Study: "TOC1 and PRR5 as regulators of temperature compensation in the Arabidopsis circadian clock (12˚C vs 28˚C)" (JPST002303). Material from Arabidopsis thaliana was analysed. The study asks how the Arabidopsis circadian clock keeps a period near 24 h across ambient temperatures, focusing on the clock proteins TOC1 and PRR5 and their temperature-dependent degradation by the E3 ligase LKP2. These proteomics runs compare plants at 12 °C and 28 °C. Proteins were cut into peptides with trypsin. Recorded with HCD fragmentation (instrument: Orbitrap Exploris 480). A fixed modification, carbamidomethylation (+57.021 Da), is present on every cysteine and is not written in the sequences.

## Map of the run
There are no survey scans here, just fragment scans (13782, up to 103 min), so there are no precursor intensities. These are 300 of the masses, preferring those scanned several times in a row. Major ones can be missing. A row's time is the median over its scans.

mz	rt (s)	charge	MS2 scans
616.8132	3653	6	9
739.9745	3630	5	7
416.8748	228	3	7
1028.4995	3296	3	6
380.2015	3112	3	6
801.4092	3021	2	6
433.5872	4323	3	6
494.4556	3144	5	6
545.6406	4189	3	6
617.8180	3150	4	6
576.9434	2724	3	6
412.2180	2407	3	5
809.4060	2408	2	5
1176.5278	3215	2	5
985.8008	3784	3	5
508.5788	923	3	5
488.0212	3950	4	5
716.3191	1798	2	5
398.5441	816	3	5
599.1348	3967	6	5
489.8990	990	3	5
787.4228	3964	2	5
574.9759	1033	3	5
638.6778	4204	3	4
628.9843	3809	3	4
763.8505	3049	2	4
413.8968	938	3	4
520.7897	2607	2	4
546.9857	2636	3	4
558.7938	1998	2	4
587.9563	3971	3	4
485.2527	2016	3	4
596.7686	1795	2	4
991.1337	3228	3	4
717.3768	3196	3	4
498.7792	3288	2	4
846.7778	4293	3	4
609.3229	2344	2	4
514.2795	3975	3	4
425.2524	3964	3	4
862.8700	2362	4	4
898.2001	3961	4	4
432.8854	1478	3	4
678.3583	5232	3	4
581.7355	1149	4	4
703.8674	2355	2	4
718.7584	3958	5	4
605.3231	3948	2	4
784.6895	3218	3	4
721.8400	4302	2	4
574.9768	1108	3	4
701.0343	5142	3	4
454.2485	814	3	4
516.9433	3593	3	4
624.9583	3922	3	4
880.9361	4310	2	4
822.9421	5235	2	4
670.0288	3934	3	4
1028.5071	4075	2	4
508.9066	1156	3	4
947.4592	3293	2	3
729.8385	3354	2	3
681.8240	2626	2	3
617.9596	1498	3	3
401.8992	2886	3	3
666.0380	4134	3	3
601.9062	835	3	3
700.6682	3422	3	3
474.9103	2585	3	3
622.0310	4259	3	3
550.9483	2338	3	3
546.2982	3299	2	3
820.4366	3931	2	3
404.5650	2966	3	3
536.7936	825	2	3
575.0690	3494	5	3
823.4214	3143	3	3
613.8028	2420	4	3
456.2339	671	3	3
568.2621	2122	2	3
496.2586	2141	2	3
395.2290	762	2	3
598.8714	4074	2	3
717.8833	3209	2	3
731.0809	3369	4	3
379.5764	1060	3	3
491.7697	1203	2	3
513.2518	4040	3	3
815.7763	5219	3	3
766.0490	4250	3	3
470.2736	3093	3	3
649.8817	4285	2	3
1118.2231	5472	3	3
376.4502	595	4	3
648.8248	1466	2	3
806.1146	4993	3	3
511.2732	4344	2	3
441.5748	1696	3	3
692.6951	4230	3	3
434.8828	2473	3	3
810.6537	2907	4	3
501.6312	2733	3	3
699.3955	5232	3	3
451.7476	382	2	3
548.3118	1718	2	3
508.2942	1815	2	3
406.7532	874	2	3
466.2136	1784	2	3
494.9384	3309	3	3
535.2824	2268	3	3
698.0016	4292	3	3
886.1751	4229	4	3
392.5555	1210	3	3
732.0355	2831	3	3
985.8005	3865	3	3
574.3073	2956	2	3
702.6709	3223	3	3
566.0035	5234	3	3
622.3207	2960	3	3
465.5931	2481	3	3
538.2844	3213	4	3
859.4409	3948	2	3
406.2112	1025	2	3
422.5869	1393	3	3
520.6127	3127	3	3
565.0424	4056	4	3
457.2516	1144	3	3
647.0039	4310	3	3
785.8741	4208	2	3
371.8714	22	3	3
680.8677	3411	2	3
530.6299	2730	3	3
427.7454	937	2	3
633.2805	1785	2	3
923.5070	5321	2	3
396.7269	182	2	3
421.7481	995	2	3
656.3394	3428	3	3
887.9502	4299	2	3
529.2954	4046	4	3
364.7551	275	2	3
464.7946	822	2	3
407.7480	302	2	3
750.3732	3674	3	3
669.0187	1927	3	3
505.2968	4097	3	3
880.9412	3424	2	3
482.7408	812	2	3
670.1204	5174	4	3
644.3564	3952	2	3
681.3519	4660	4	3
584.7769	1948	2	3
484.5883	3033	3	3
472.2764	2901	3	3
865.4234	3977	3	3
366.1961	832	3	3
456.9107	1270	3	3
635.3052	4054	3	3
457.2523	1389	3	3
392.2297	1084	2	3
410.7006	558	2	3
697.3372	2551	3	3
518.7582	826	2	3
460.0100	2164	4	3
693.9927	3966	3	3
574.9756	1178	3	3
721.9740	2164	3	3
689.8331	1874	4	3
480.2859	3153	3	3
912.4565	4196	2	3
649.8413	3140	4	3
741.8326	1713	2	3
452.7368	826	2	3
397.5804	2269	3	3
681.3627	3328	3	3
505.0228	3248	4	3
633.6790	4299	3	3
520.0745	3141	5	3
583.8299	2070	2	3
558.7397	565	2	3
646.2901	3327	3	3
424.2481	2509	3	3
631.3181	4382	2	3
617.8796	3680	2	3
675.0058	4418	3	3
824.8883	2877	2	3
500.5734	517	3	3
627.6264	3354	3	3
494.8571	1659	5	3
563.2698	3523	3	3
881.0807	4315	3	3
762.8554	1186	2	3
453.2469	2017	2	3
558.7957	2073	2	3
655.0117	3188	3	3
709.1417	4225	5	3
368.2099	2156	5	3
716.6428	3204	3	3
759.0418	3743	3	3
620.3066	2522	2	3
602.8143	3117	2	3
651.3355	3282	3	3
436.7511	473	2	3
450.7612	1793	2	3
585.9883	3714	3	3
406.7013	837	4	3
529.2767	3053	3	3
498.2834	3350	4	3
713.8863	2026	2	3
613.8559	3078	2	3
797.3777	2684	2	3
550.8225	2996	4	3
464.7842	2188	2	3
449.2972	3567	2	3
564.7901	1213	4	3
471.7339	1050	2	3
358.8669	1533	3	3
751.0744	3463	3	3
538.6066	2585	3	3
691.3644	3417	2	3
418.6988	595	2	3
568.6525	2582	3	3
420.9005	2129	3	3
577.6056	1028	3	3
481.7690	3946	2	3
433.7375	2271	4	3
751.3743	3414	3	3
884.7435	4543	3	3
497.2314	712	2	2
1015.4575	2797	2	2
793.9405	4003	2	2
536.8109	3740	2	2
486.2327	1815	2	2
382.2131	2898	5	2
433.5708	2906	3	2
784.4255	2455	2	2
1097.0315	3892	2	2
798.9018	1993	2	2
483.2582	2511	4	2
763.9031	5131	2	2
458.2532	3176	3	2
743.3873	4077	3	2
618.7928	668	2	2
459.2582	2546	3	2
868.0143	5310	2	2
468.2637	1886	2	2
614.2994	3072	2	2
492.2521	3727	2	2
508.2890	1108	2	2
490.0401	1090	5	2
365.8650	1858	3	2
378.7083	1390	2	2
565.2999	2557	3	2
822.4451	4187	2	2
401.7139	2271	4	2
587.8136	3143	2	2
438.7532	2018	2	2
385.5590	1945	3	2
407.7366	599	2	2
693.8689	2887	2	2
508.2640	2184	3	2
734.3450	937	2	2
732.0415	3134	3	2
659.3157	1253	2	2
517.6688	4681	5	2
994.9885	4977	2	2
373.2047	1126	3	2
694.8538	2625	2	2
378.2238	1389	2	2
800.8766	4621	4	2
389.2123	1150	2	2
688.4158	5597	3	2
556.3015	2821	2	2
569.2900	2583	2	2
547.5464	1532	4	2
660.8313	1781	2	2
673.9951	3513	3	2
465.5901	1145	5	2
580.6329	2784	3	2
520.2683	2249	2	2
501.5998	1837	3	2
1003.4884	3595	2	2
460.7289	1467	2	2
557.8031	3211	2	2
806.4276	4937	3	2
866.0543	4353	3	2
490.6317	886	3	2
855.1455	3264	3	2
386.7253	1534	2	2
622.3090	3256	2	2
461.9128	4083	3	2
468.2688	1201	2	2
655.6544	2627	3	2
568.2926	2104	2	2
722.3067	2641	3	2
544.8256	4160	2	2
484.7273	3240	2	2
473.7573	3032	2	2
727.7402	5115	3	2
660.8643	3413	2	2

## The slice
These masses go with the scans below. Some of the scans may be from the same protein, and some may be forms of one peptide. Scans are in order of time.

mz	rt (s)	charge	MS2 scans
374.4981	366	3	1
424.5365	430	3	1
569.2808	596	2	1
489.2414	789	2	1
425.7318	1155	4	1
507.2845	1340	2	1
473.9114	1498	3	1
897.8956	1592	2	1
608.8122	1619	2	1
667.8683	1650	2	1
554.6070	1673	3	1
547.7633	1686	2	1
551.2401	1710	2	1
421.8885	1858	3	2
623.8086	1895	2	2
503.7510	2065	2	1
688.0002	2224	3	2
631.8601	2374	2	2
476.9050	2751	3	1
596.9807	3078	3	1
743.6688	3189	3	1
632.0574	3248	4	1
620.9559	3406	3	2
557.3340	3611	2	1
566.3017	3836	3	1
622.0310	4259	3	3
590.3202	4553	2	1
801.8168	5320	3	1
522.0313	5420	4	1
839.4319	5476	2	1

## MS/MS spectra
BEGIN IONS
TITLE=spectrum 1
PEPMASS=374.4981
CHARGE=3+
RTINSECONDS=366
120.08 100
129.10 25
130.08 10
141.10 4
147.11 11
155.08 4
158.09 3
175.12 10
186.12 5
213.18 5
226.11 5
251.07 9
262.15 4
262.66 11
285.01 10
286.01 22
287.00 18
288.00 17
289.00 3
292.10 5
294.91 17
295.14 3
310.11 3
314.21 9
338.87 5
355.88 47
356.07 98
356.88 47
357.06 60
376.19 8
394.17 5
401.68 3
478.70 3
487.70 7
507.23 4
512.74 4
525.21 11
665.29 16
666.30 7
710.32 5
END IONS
Candidates:
1. FGDHGTMNSR (very high)
Fragment ions: {"120.08": "imm. F", "158.09": "y1-17", "175.12": "y1", "262.15": "y2", "376.19": "y3", "401.68": "y7(2+)", "478.70": "y9-18(2+)", "487.70": "y9(2+)", "507.23": "y4", "665.29": "y6"}

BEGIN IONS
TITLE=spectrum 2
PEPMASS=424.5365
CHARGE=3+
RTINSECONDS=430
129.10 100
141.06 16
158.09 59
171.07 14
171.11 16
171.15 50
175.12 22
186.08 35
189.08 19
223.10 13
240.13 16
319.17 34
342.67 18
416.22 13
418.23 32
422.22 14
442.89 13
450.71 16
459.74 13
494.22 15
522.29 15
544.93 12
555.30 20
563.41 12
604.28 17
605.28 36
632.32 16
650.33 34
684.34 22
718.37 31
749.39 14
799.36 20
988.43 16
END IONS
Candidates:
1. NAVSTDEHVGSR (very high)
Fragment ions: {"158.09": "a2", "175.12": "y1", "186.08": "b2", "319.17": "y3", "342.67": "y6(2+)", "418.23": "y4", "450.71": "y8(2+)", "494.22": "y9(2+)", "555.30": "y5", "684.34": "y6", "799.36": "y7"}

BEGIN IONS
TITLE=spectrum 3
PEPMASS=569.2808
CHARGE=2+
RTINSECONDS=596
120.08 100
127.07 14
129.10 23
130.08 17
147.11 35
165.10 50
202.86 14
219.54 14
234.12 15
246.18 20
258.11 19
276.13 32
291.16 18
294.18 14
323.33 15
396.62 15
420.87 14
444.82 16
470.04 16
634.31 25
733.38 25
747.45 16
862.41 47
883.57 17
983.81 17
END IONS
Candidates:
1. FQEVNQTGSK (very high)
Fragment ions: {"120.08": "imm. F", "129.10": "y1-18", "130.08": "y1-17", "147.11": "y1", "258.11": "internal QE", "276.13": "b2", "291.16": "y3", "634.31": "y6", "733.38": "y7", "862.41": "y8"}

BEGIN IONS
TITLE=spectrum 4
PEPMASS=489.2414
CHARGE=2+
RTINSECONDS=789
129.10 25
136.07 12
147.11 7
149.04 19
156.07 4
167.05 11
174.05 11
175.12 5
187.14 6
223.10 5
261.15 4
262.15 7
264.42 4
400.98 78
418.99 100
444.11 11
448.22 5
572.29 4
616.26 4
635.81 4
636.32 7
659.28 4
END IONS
Candidates: no reliable match

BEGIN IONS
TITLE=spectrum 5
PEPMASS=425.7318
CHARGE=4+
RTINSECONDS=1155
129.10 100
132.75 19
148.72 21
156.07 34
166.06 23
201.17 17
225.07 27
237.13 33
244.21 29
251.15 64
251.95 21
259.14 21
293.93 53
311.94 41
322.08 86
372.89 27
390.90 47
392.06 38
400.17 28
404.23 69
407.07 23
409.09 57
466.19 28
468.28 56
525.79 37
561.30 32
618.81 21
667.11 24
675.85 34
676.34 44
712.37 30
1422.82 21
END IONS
Candidates:
1. LHVNDADKGGPRAPPR (high)
Fragment ions: {"251.15": "b2", "404.23": "y8(2+)", "468.28": "y9(2+)", "525.79": "y10(2+)", "561.30": "y11(2+)", "618.81": "y12(2+)", "675.85": "y13(2+)"}

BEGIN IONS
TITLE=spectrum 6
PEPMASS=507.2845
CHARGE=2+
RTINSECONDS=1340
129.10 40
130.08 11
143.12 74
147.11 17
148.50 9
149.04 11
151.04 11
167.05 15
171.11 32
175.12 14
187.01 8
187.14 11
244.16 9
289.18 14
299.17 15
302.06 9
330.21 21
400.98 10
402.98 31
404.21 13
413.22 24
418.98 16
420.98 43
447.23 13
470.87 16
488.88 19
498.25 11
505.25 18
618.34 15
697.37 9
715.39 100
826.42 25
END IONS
Candidates:
1. AVQPLTDAAK (very high)
Fragment ions: {"129.10": "y1-18", "130.08": "y1-17", "143.12": "a2", "147.11": "y1", "171.11": "b2", "289.18": "y3", "299.17": "b3", "404.21": "y4", "413.22": "y8-18(2+)", "498.25": "internal PLTDA", "505.25": "y5", "618.34": "y6", "715.39": "y7", "826.42": "y8-17"}

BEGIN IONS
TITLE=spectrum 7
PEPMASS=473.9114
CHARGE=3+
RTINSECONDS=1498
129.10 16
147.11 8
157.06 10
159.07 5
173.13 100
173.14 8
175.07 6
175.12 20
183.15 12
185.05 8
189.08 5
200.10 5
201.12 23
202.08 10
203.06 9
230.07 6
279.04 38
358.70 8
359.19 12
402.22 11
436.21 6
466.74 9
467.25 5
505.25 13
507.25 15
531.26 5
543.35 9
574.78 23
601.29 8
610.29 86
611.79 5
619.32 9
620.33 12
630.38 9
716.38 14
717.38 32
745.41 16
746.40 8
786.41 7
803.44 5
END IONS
Candidates:
1. SLASEESASLNRR (very high)
Fragment ions: {"159.07": "internal AS", "173.13": "a2", "175.12": "y1", "201.12": "b2", "402.22": "y7(2+)", "466.74": "y8(2+)", "531.26": "y9(2+)", "574.78": "y10(2+)", "601.29": "y11-18(2+)", "610.29": "y11(2+)", "786.41": "y7-17", "803.44": "y7"}

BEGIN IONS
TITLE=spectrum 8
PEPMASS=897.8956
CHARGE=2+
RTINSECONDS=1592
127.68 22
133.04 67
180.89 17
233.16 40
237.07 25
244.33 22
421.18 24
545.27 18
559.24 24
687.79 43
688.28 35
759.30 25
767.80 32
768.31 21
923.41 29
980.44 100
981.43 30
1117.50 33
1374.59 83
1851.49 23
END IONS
Candidates:
1. FLCPCHGSQYNAQGR (high)
Fragment ions: {"133.04": "imm. C(cam)", "233.16": "a2", "421.18": "b3", "545.27": "y5", "687.79": "y12(2+)", "923.41": "y8", "980.44": "y9", "1117.50": "y10", "1374.59": "y12"}

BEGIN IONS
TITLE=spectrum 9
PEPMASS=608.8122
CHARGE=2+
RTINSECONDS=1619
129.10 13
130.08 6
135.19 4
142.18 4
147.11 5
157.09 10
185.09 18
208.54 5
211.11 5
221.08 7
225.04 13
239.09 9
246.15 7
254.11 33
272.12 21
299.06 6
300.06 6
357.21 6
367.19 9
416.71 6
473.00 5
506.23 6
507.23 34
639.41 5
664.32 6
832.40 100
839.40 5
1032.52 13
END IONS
Candidates:
1. SPSLPATTSEAR (high)
Fragment ions: {"157.09": "a2", "185.09": "b2", "246.15": "y2", "254.11": "b3-18", "272.12": "b3", "367.19": "b4-18", "416.71": "y8(2+)", "664.32": "y6", "832.40": "y8", "1032.52": "y10"}

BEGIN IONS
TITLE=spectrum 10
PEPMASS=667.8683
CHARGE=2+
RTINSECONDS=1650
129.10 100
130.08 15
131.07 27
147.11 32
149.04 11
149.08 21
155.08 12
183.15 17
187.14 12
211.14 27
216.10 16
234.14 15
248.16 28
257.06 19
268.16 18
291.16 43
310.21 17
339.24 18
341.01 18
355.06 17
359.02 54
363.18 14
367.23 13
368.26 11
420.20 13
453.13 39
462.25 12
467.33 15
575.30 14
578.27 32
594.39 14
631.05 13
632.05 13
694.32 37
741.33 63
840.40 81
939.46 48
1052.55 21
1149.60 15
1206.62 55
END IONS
Candidates:
1. KGPLVVYGTEGSK (very high)
Fragment ions: {"129.10": "y1-18", "130.08": "y1-17", "147.11": "y1", "155.08": "internal GP", "183.15": "internal PL-28", "211.14": "internal PL", "234.14": "y2", "268.16": "internal GPL", "291.16": "y3", "310.21": "internal PLV", "367.23": "internal GPLV", "420.20": "y4", "575.30": "y11(2+)", "578.27": "y6", "594.39": "b6", "741.33": "y7", "840.40": "y8", "939.46": "y9", "1052.55": "y10", "1149.60": "y11", "1206.62": "y12"}

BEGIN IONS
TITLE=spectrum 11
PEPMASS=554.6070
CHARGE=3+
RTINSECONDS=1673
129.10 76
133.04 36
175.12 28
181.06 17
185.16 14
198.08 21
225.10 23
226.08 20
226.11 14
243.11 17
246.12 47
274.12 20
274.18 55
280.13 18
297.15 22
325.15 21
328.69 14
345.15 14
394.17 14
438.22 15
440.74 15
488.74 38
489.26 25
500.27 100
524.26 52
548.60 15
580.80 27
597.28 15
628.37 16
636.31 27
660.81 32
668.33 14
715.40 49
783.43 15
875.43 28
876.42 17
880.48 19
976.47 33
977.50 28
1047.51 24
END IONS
Candidates:
1. QNVCLATCSKPEVR (very high)
Fragment ions: {"133.04": "imm. C(cam)", "175.12": "y1", "225.10": "b2-18", "226.08": "b2-17", "243.11": "b2", "246.12": "internal CL-28", "274.12": "internal CL", "274.18": "y2", "325.15": "b3-17", "345.15": "internal CLA", "438.22": "y7(2+)", "488.74": "y8(2+)", "500.27": "y4", "524.26": "y9(2+)", "548.60": "precursor-18(3+)", "580.80": "y10(2+)", "597.28": "b5-18", "628.37": "y5", "660.81": "y11(2+)", "715.40": "y6", "875.43": "y7", "976.47": "y8", "1047.51": "y9"}

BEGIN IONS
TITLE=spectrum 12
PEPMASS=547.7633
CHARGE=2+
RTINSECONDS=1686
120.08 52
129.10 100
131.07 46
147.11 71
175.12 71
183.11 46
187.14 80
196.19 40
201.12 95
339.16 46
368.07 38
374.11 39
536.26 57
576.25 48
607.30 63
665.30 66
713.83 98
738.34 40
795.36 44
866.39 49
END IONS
Candidates:
1. EVAGMAPYEK (very high)
Fragment ions: {"129.10": "y1-18", "147.11": "y1", "201.12": "a2", "339.16": "b4-18", "536.26": "y4", "607.30": "y5", "738.34": "y6", "795.36": "y7", "866.39": "y8"}

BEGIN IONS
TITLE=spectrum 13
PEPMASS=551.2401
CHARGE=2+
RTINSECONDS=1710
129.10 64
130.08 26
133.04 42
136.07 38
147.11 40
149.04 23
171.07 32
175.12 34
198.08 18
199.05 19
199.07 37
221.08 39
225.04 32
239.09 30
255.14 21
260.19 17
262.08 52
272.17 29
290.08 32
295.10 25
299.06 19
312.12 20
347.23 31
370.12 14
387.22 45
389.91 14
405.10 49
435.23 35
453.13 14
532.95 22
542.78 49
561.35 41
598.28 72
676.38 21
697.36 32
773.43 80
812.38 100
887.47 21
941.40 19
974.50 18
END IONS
Candidates:
1. CEDVYYPR (very high)
Fragment ions: {"133.04": "a1", "136.07": "imm. Y", "175.12": "y1", "255.14": "y2-17", "262.08": "a2", "272.17": "y2", "290.08": "b2", "405.10": "b3", "435.23": "y3", "697.36": "y5", "812.38": "y6"}
Likely also present: QSNPDTLSLK, charge 2, m/z 551.79; its peaks: y1 147.11, y2 260.19, y3 347.23, y5 561.35, y6 676.38, y7 773.43, y8 887.47

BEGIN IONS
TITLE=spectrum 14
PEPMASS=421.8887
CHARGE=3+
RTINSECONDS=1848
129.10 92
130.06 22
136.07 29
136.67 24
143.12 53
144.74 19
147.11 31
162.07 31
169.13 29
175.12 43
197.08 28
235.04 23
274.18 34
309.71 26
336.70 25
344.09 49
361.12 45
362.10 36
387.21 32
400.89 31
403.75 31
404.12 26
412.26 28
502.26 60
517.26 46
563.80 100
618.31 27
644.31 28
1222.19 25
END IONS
Candidates: none found

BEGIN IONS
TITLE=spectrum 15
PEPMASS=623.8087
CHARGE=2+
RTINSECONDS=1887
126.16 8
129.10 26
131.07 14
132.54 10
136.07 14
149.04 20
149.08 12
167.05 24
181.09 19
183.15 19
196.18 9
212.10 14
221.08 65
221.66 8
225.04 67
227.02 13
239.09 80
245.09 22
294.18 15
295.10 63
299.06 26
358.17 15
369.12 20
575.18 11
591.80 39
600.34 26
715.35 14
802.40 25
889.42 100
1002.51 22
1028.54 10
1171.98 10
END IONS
Candidates:
1. M(+15.99)PISSDLTNPR (high)
Fragment ions: {"181.09": "b2-64", "245.09": "b2", "294.18": "b3-64", "358.17": "b3", "591.80": "precursor-64(2+)", "600.34": "y5", "715.35": "y6", "802.40": "y7", "889.42": "y8", "1002.51": "y9"}

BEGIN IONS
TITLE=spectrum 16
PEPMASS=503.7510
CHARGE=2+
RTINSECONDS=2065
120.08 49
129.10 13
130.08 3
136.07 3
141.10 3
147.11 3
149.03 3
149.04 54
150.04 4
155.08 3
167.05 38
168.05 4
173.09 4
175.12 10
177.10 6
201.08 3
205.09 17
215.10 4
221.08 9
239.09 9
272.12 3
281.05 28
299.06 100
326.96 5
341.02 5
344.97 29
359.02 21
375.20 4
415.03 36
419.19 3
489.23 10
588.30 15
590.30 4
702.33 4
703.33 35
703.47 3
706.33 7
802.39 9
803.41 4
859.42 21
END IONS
Candidates:
1. FGVDVNAER (very high)
Fragment ions: {"120.08": "imm. F", "175.12": "y1", "177.10": "a2", "205.09": "b2", "272.12": "internal GVD", "375.20": "y3", "419.19": "b4", "489.23": "y4", "588.30": "y5", "703.33": "y6", "802.39": "y7", "859.42": "y8"}

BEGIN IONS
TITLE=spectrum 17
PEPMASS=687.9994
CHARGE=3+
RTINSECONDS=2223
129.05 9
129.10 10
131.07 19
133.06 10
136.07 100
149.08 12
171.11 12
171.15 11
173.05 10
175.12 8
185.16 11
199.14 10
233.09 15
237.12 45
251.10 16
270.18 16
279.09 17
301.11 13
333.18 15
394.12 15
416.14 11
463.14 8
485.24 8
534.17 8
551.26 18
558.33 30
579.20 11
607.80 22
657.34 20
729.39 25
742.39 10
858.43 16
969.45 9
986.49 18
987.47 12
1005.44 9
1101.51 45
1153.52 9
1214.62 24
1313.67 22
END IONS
Candidates:
1. YDDNAAVVIDQEGNPKGTR (very high)
Fragment ions: {"136.07": "imm. Y", "171.11": "internal AV", "171.15": "internal VV-28", "175.12": "y1", "199.14": "internal VV", "251.10": "a2", "270.18": "internal AVV", "279.09": "b2", "301.11": "internal DNA", "333.18": "y3", "394.12": "b3", "416.14": "internal DDNA", "485.24": "y9-17(2+)", "551.26": "y10(2+)", "558.33": "y5", "579.20": "b5", "607.80": "y11(2+)", "657.34": "y12(2+)", "729.39": "y7", "742.39": "y14(2+)", "858.43": "y8", "969.45": "y9-17", "986.49": "y9", "1101.51": "y10", "1214.62": "y11", "1313.67": "y12"}

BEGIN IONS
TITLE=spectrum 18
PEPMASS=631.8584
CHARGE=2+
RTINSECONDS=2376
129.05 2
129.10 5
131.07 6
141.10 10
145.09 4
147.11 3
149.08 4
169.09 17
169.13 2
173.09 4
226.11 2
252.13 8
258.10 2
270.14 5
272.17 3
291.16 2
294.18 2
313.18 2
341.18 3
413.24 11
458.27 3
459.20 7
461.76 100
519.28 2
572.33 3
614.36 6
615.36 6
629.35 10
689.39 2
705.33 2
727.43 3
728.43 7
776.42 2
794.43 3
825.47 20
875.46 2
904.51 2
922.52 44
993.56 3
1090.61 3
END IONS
Candidates:
1. ATPAPPVGPALGSK (very high)
Fragment ions: {"129.10": "y1-18", "141.10": "internal PA-28", "145.09": "a2", "147.11": "y1", "169.09": "internal PA", "173.09": "b2", "226.11": "internal GPA", "252.13": "b3-18", "270.14": "b3", "291.16": "y3", "294.18": "internal PPV", "313.18": "a4", "341.18": "b4", "413.24": "y9(2+)", "461.76": "y10(2+)", "572.33": "y6", "629.35": "y7", "825.47": "y9", "904.51": "y10-18", "922.52": "y10", "993.56": "y11", "1090.61": "y12"}
Likely also present: AADEM(+15.99)IGVSVPR, charge 2, m/z 630.82; its peaks: b3 258.10, y2 272.17, y4 458.27, y6 614.36, y7 727.43

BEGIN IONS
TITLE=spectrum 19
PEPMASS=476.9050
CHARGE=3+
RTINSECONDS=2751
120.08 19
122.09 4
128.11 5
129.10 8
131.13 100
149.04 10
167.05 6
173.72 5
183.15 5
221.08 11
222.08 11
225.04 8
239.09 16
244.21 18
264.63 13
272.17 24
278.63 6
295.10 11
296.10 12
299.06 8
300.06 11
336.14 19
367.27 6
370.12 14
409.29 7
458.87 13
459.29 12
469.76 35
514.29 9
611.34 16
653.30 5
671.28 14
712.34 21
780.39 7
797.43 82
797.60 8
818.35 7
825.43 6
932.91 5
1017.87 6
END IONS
Candidates:
1. DRFHDFPLEPR (very high)
Fragment ions: {"120.08": "imm. F", "272.17": "y2", "278.63": "b4(2+)", "336.14": "b5(2+)", "514.29": "y4", "611.34": "y5", "671.28": "b5", "818.35": "b6"}

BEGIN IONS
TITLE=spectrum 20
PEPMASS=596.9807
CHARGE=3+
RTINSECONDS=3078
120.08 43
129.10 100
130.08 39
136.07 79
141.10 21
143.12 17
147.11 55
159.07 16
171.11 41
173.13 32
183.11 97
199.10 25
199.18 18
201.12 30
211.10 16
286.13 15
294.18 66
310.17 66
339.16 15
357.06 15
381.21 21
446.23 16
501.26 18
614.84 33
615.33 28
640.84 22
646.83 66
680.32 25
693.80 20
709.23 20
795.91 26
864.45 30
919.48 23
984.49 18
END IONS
Candidates:
1. TPSLIFEHVNNKDFK (high)
Fragment ions: {"120.08": "imm. F", "129.10": "y1-18", "130.08": "y1-17", "147.11": "y1", "171.11": "a2", "199.10": "b2", "286.13": "b3", "294.18": "y2", "381.21": "b4-18", "501.26": "y8(2+)", "795.91": "y13(2+)", "864.45": "y7"}

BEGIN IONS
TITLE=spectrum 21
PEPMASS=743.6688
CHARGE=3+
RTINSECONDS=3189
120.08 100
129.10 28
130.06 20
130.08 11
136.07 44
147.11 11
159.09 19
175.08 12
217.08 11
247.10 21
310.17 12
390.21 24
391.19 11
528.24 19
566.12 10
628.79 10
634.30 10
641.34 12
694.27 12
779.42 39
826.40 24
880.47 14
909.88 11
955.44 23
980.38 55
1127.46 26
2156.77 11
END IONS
Candidates:
1. ERVDYSDDFFEGQIHSER (high)
Fragment ions: {"120.08": "imm. F", "136.07": "imm. Y", "391.19": "y3", "528.24": "y4", "641.34": "y5", "826.40": "y7", "955.44": "y8", "980.38": "b8", "1127.46": "b9"}

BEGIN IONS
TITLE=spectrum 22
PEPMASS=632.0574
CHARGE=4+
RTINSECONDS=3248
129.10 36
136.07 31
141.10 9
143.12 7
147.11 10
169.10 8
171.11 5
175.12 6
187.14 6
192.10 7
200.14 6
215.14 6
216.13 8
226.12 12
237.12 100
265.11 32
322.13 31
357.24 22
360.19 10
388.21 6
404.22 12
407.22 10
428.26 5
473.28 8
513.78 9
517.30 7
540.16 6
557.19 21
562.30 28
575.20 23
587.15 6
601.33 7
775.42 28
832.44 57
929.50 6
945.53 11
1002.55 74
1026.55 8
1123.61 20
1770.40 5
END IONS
Candidates: unknown

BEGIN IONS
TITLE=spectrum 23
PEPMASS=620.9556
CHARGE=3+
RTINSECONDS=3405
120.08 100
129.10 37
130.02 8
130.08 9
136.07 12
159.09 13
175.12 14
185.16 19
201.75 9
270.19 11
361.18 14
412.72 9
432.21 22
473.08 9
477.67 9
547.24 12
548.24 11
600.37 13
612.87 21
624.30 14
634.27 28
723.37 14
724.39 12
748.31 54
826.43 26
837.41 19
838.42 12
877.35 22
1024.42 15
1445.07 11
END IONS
Candidates:
1. SKGFGFVNFENSDDAAR (very high)
Fragment ions: {"120.08": "imm. F", "175.12": "y1", "361.18": "internal FVN", "432.21": "y4", "547.24": "y5", "624.30": "b6", "634.27": "y6", "723.37": "b7", "748.31": "y7", "837.41": "b8", "877.35": "y8", "1024.42": "y9"}

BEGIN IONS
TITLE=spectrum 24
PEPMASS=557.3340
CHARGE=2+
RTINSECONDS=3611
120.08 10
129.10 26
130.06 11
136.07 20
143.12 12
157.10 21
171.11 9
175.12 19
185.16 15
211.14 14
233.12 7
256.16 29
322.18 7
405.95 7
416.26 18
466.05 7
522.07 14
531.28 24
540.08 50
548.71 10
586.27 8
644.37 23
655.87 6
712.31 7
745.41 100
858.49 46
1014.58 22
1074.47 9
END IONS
Candidates:
1. VGVITIDQLR (very high)
Fragment ions: {"129.10": "a2", "157.10": "b2", "175.12": "y1", "256.16": "b3", "416.26": "y3", "531.28": "y4", "644.37": "y5", "745.41": "y6", "858.49": "y7", "1014.58": "y9"}

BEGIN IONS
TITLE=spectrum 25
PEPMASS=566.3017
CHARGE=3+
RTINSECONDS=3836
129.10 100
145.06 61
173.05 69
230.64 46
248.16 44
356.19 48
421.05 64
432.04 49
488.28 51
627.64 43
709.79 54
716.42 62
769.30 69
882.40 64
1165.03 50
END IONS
Candidates:
1. DGTGVHDSIVNQLLTK (high)
Fragment ions: {"129.10": "y1-18", "145.06": "a2", "173.05": "b2", "248.16": "y2", "356.19": "internal NQL", "716.42": "y6", "769.30": "b8"}

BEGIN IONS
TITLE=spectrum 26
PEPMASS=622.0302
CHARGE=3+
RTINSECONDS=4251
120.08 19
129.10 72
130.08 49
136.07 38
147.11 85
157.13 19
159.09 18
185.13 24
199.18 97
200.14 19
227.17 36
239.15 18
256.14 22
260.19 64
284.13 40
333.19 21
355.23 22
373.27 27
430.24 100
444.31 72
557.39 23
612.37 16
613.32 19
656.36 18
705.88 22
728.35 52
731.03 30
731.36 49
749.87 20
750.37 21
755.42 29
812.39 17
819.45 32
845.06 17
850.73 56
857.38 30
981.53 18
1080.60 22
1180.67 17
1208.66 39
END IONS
Candidates:
1. IIQVVSNRNPSLLPWK (very high)
Fragment ions: {"129.10": "y1-18", "130.08": "y1-17", "147.11": "y1", "159.09": "imm. W", "199.18": "a2", "227.17": "b2", "256.14": "internal PW-28", "284.13": "internal PW", "333.19": "y2", "355.23": "b3", "430.24": "y3", "656.36": "y11(2+)", "705.88": "y12(2+)", "755.42": "y13(2+)", "819.45": "y14(2+)", "1180.67": "a11", "1208.66": "b11"}

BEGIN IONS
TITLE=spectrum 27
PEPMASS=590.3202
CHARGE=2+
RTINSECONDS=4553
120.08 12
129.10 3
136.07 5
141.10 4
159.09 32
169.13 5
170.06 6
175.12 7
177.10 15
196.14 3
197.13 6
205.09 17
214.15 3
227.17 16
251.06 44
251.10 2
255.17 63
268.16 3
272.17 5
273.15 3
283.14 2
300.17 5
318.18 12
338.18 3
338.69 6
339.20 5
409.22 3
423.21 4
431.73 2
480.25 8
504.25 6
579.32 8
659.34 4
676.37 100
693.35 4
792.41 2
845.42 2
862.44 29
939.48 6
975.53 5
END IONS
Candidates:
1. GFIWPVAAYR (very high)
Fragment ions: {"120.08": "imm. F", "136.07": "imm. Y", "159.09": "imm. W", "169.13": "internal PV-28", "175.12": "y1", "177.10": "a2", "197.13": "internal PV", "205.09": "b2", "268.16": "internal PVA", "300.17": "b3-18", "318.18": "b3", "338.18": "y2", "338.69": "y6(2+)", "339.20": "internal PVAA", "409.22": "y3", "423.21": "y7-17(2+)", "431.73": "y7(2+)", "480.25": "y4", "504.25": "b4", "579.32": "y5", "659.34": "y6-17", "676.37": "y6", "845.42": "y7-17", "862.44": "y7", "975.53": "y8"}

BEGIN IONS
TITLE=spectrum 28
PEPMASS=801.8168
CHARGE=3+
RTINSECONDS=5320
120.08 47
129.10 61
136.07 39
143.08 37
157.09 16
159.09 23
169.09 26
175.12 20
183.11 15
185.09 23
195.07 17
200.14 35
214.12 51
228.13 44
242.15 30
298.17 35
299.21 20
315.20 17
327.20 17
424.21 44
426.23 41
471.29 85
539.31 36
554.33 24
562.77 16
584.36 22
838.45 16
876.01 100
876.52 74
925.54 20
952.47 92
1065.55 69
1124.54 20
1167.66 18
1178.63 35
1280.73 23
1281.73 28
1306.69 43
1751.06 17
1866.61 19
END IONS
Candidates:
1. AAALNIVPTSTGAAKAVALVLPNLK (high)
Fragment ions: {"129.10": "y1-18", "143.08": "b2", "214.12": "b3", "242.15": "internal AVA", "298.17": "internal VPT", "299.21": "a4", "327.20": "b4", "424.21": "b5-17", "471.29": "y4", "554.33": "b6", "584.36": "y5", "876.01": "y18(2+)", "925.54": "y19(2+)", "1751.06": "y18"}

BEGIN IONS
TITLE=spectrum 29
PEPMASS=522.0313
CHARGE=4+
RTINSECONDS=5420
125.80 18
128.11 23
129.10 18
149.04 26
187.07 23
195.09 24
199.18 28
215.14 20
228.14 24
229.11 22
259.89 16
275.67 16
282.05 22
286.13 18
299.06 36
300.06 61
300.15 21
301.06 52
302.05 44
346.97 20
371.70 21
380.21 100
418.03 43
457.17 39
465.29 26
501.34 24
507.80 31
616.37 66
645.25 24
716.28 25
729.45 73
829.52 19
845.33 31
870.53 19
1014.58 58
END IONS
Candidates:
1. GHYTEGAELIDAVLDVVRK (high)
Fragment ions: {"129.10": "y1-18", "195.09": "b2", "286.13": "internal DAV", "300.15": "internal IDA", "501.34": "y4", "507.80": "y9(2+)", "616.37": "y5", "645.25": "b6", "716.28": "b7", "729.45": "y6", "845.33": "b8", "1014.58": "y9"}

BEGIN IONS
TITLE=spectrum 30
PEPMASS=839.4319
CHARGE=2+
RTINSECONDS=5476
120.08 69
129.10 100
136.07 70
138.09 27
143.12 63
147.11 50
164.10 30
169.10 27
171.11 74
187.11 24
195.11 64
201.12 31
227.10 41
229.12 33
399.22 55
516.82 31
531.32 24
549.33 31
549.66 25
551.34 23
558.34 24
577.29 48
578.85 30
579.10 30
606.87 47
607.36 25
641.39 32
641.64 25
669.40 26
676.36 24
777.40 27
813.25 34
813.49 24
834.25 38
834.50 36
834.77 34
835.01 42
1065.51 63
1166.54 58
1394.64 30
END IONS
Candidates:
1. GLLDLTCQTVADMIK (very high)
Fragment ions: {"129.10": "y1-18", "143.12": "a2", "147.11": "y1", "171.11": "b2", "399.22": "b4", "577.29": "y5", "676.36": "y6", "777.40": "y7", "1065.51": "y9", "1166.54": "y10", "1394.64": "y12"}

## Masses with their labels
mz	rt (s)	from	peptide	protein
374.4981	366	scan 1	FGDHGTMNSR	ELF3
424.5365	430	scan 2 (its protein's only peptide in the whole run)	NAVSTDEHVGSR	CYCT1-5 (rests on one peptide)
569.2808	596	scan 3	FQEVNQTGSK	ELF3
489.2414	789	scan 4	unlabelled	-
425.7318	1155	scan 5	LHVNDADKGGPRAPPR	ELF3
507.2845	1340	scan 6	AVQPLTDAAK	POB1 (or a close relative)
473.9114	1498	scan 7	SLASEESASLNRR	POB1
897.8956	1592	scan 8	FLCPCHGSQYNAQGR	petC
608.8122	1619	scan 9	SPSLPATTSEAR	hypothetical protein (A0A7G2F7D7)
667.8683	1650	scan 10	KGPLVVYGTEGSK	RPL4A
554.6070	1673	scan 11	QNVCLATCSKPEVR	ELF3
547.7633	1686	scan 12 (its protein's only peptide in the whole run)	EVAGMAPYEK	RPL36A (rests on one peptide)
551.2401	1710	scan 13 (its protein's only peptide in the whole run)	CEDVYYPR	CKB2 (rests on one peptide)
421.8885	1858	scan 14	unlabelled	-
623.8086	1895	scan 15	M(+15.99)PISSDLTNPR	NRS/ER
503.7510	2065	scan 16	FGVDVNAER	hypothetical protein (A0A7G2F7D7)
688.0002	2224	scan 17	YDDNAAVVIDQEGNPKGTR	rpl14
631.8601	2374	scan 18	ATPAPPVGPALGSK	RPL11
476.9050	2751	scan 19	DRFHDFPLEPR	hypothetical protein (A0A7G2F7D7)
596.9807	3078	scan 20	TPSLIFEHVNNKDFK	CKA4
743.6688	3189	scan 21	ERVDYSDDFFEGQIHSER	hypothetical protein (A0A7G2F7D7)
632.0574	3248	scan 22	unlabelled	-
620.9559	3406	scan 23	SKGFGFVNFENSDDAAR	PAB8
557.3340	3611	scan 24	VGVITIDQLR	RPL11
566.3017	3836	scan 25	DGTGVHDSIVNQLLTK	NSF
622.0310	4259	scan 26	IIQVVSNRNPSLLPWK	GAPA1
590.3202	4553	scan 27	GFIWPVAAYR	PSAF
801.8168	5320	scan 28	AAALNIVPTSTGAAKAVALVLPNLK	GAPA1 (or a close relative)
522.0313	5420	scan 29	GHYTEGAELIDAVLDVVRK	TUBB6 (or a close relative)
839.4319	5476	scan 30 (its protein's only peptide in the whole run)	GLLDLTCQTVADMIK	SKP1B (rests on one peptide)

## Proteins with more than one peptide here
- Scans 1, 3, 5 and 11: 4 peptides of Protein EARLY FLOWERING 3 (ELF3, O82804). These scans cover residues 18-33, 49-58 and 166-189 of its 695 residues.
- Scans 6 and 7: 2 peptides of BTB/POZ domain-containing protein POB1 (POB1, Q9FPW6). These scans cover residues 266-275 and 391-403 of its 561 residues. 1 of the peptides could also come from a close relative.
- Scans 9, 16, 19 and 21: 4 peptides of hypothetical protein (AT9943_LOCUS19050, A0A7G2F7D7). These scans cover residues 327-338, 751-761 and 1048-1074 of its 1323 residues.
- Scans 18 and 24: 2 peptides of Large ribosomal subunit protein uL11c (RPL11, Q9MAP3). These scans cover residues 87-100 and 166-175 of its 222 residues.
- Scans 26 and 28: 2 peptides of Glyceraldehyde-3-phosphate dehydrogenase GAPA1, chloroplastic (GAPA1, P25856). These scans cover residues 133-148 and 261-285 of its 396 residues. 1 of the peptides could also come from a close relative.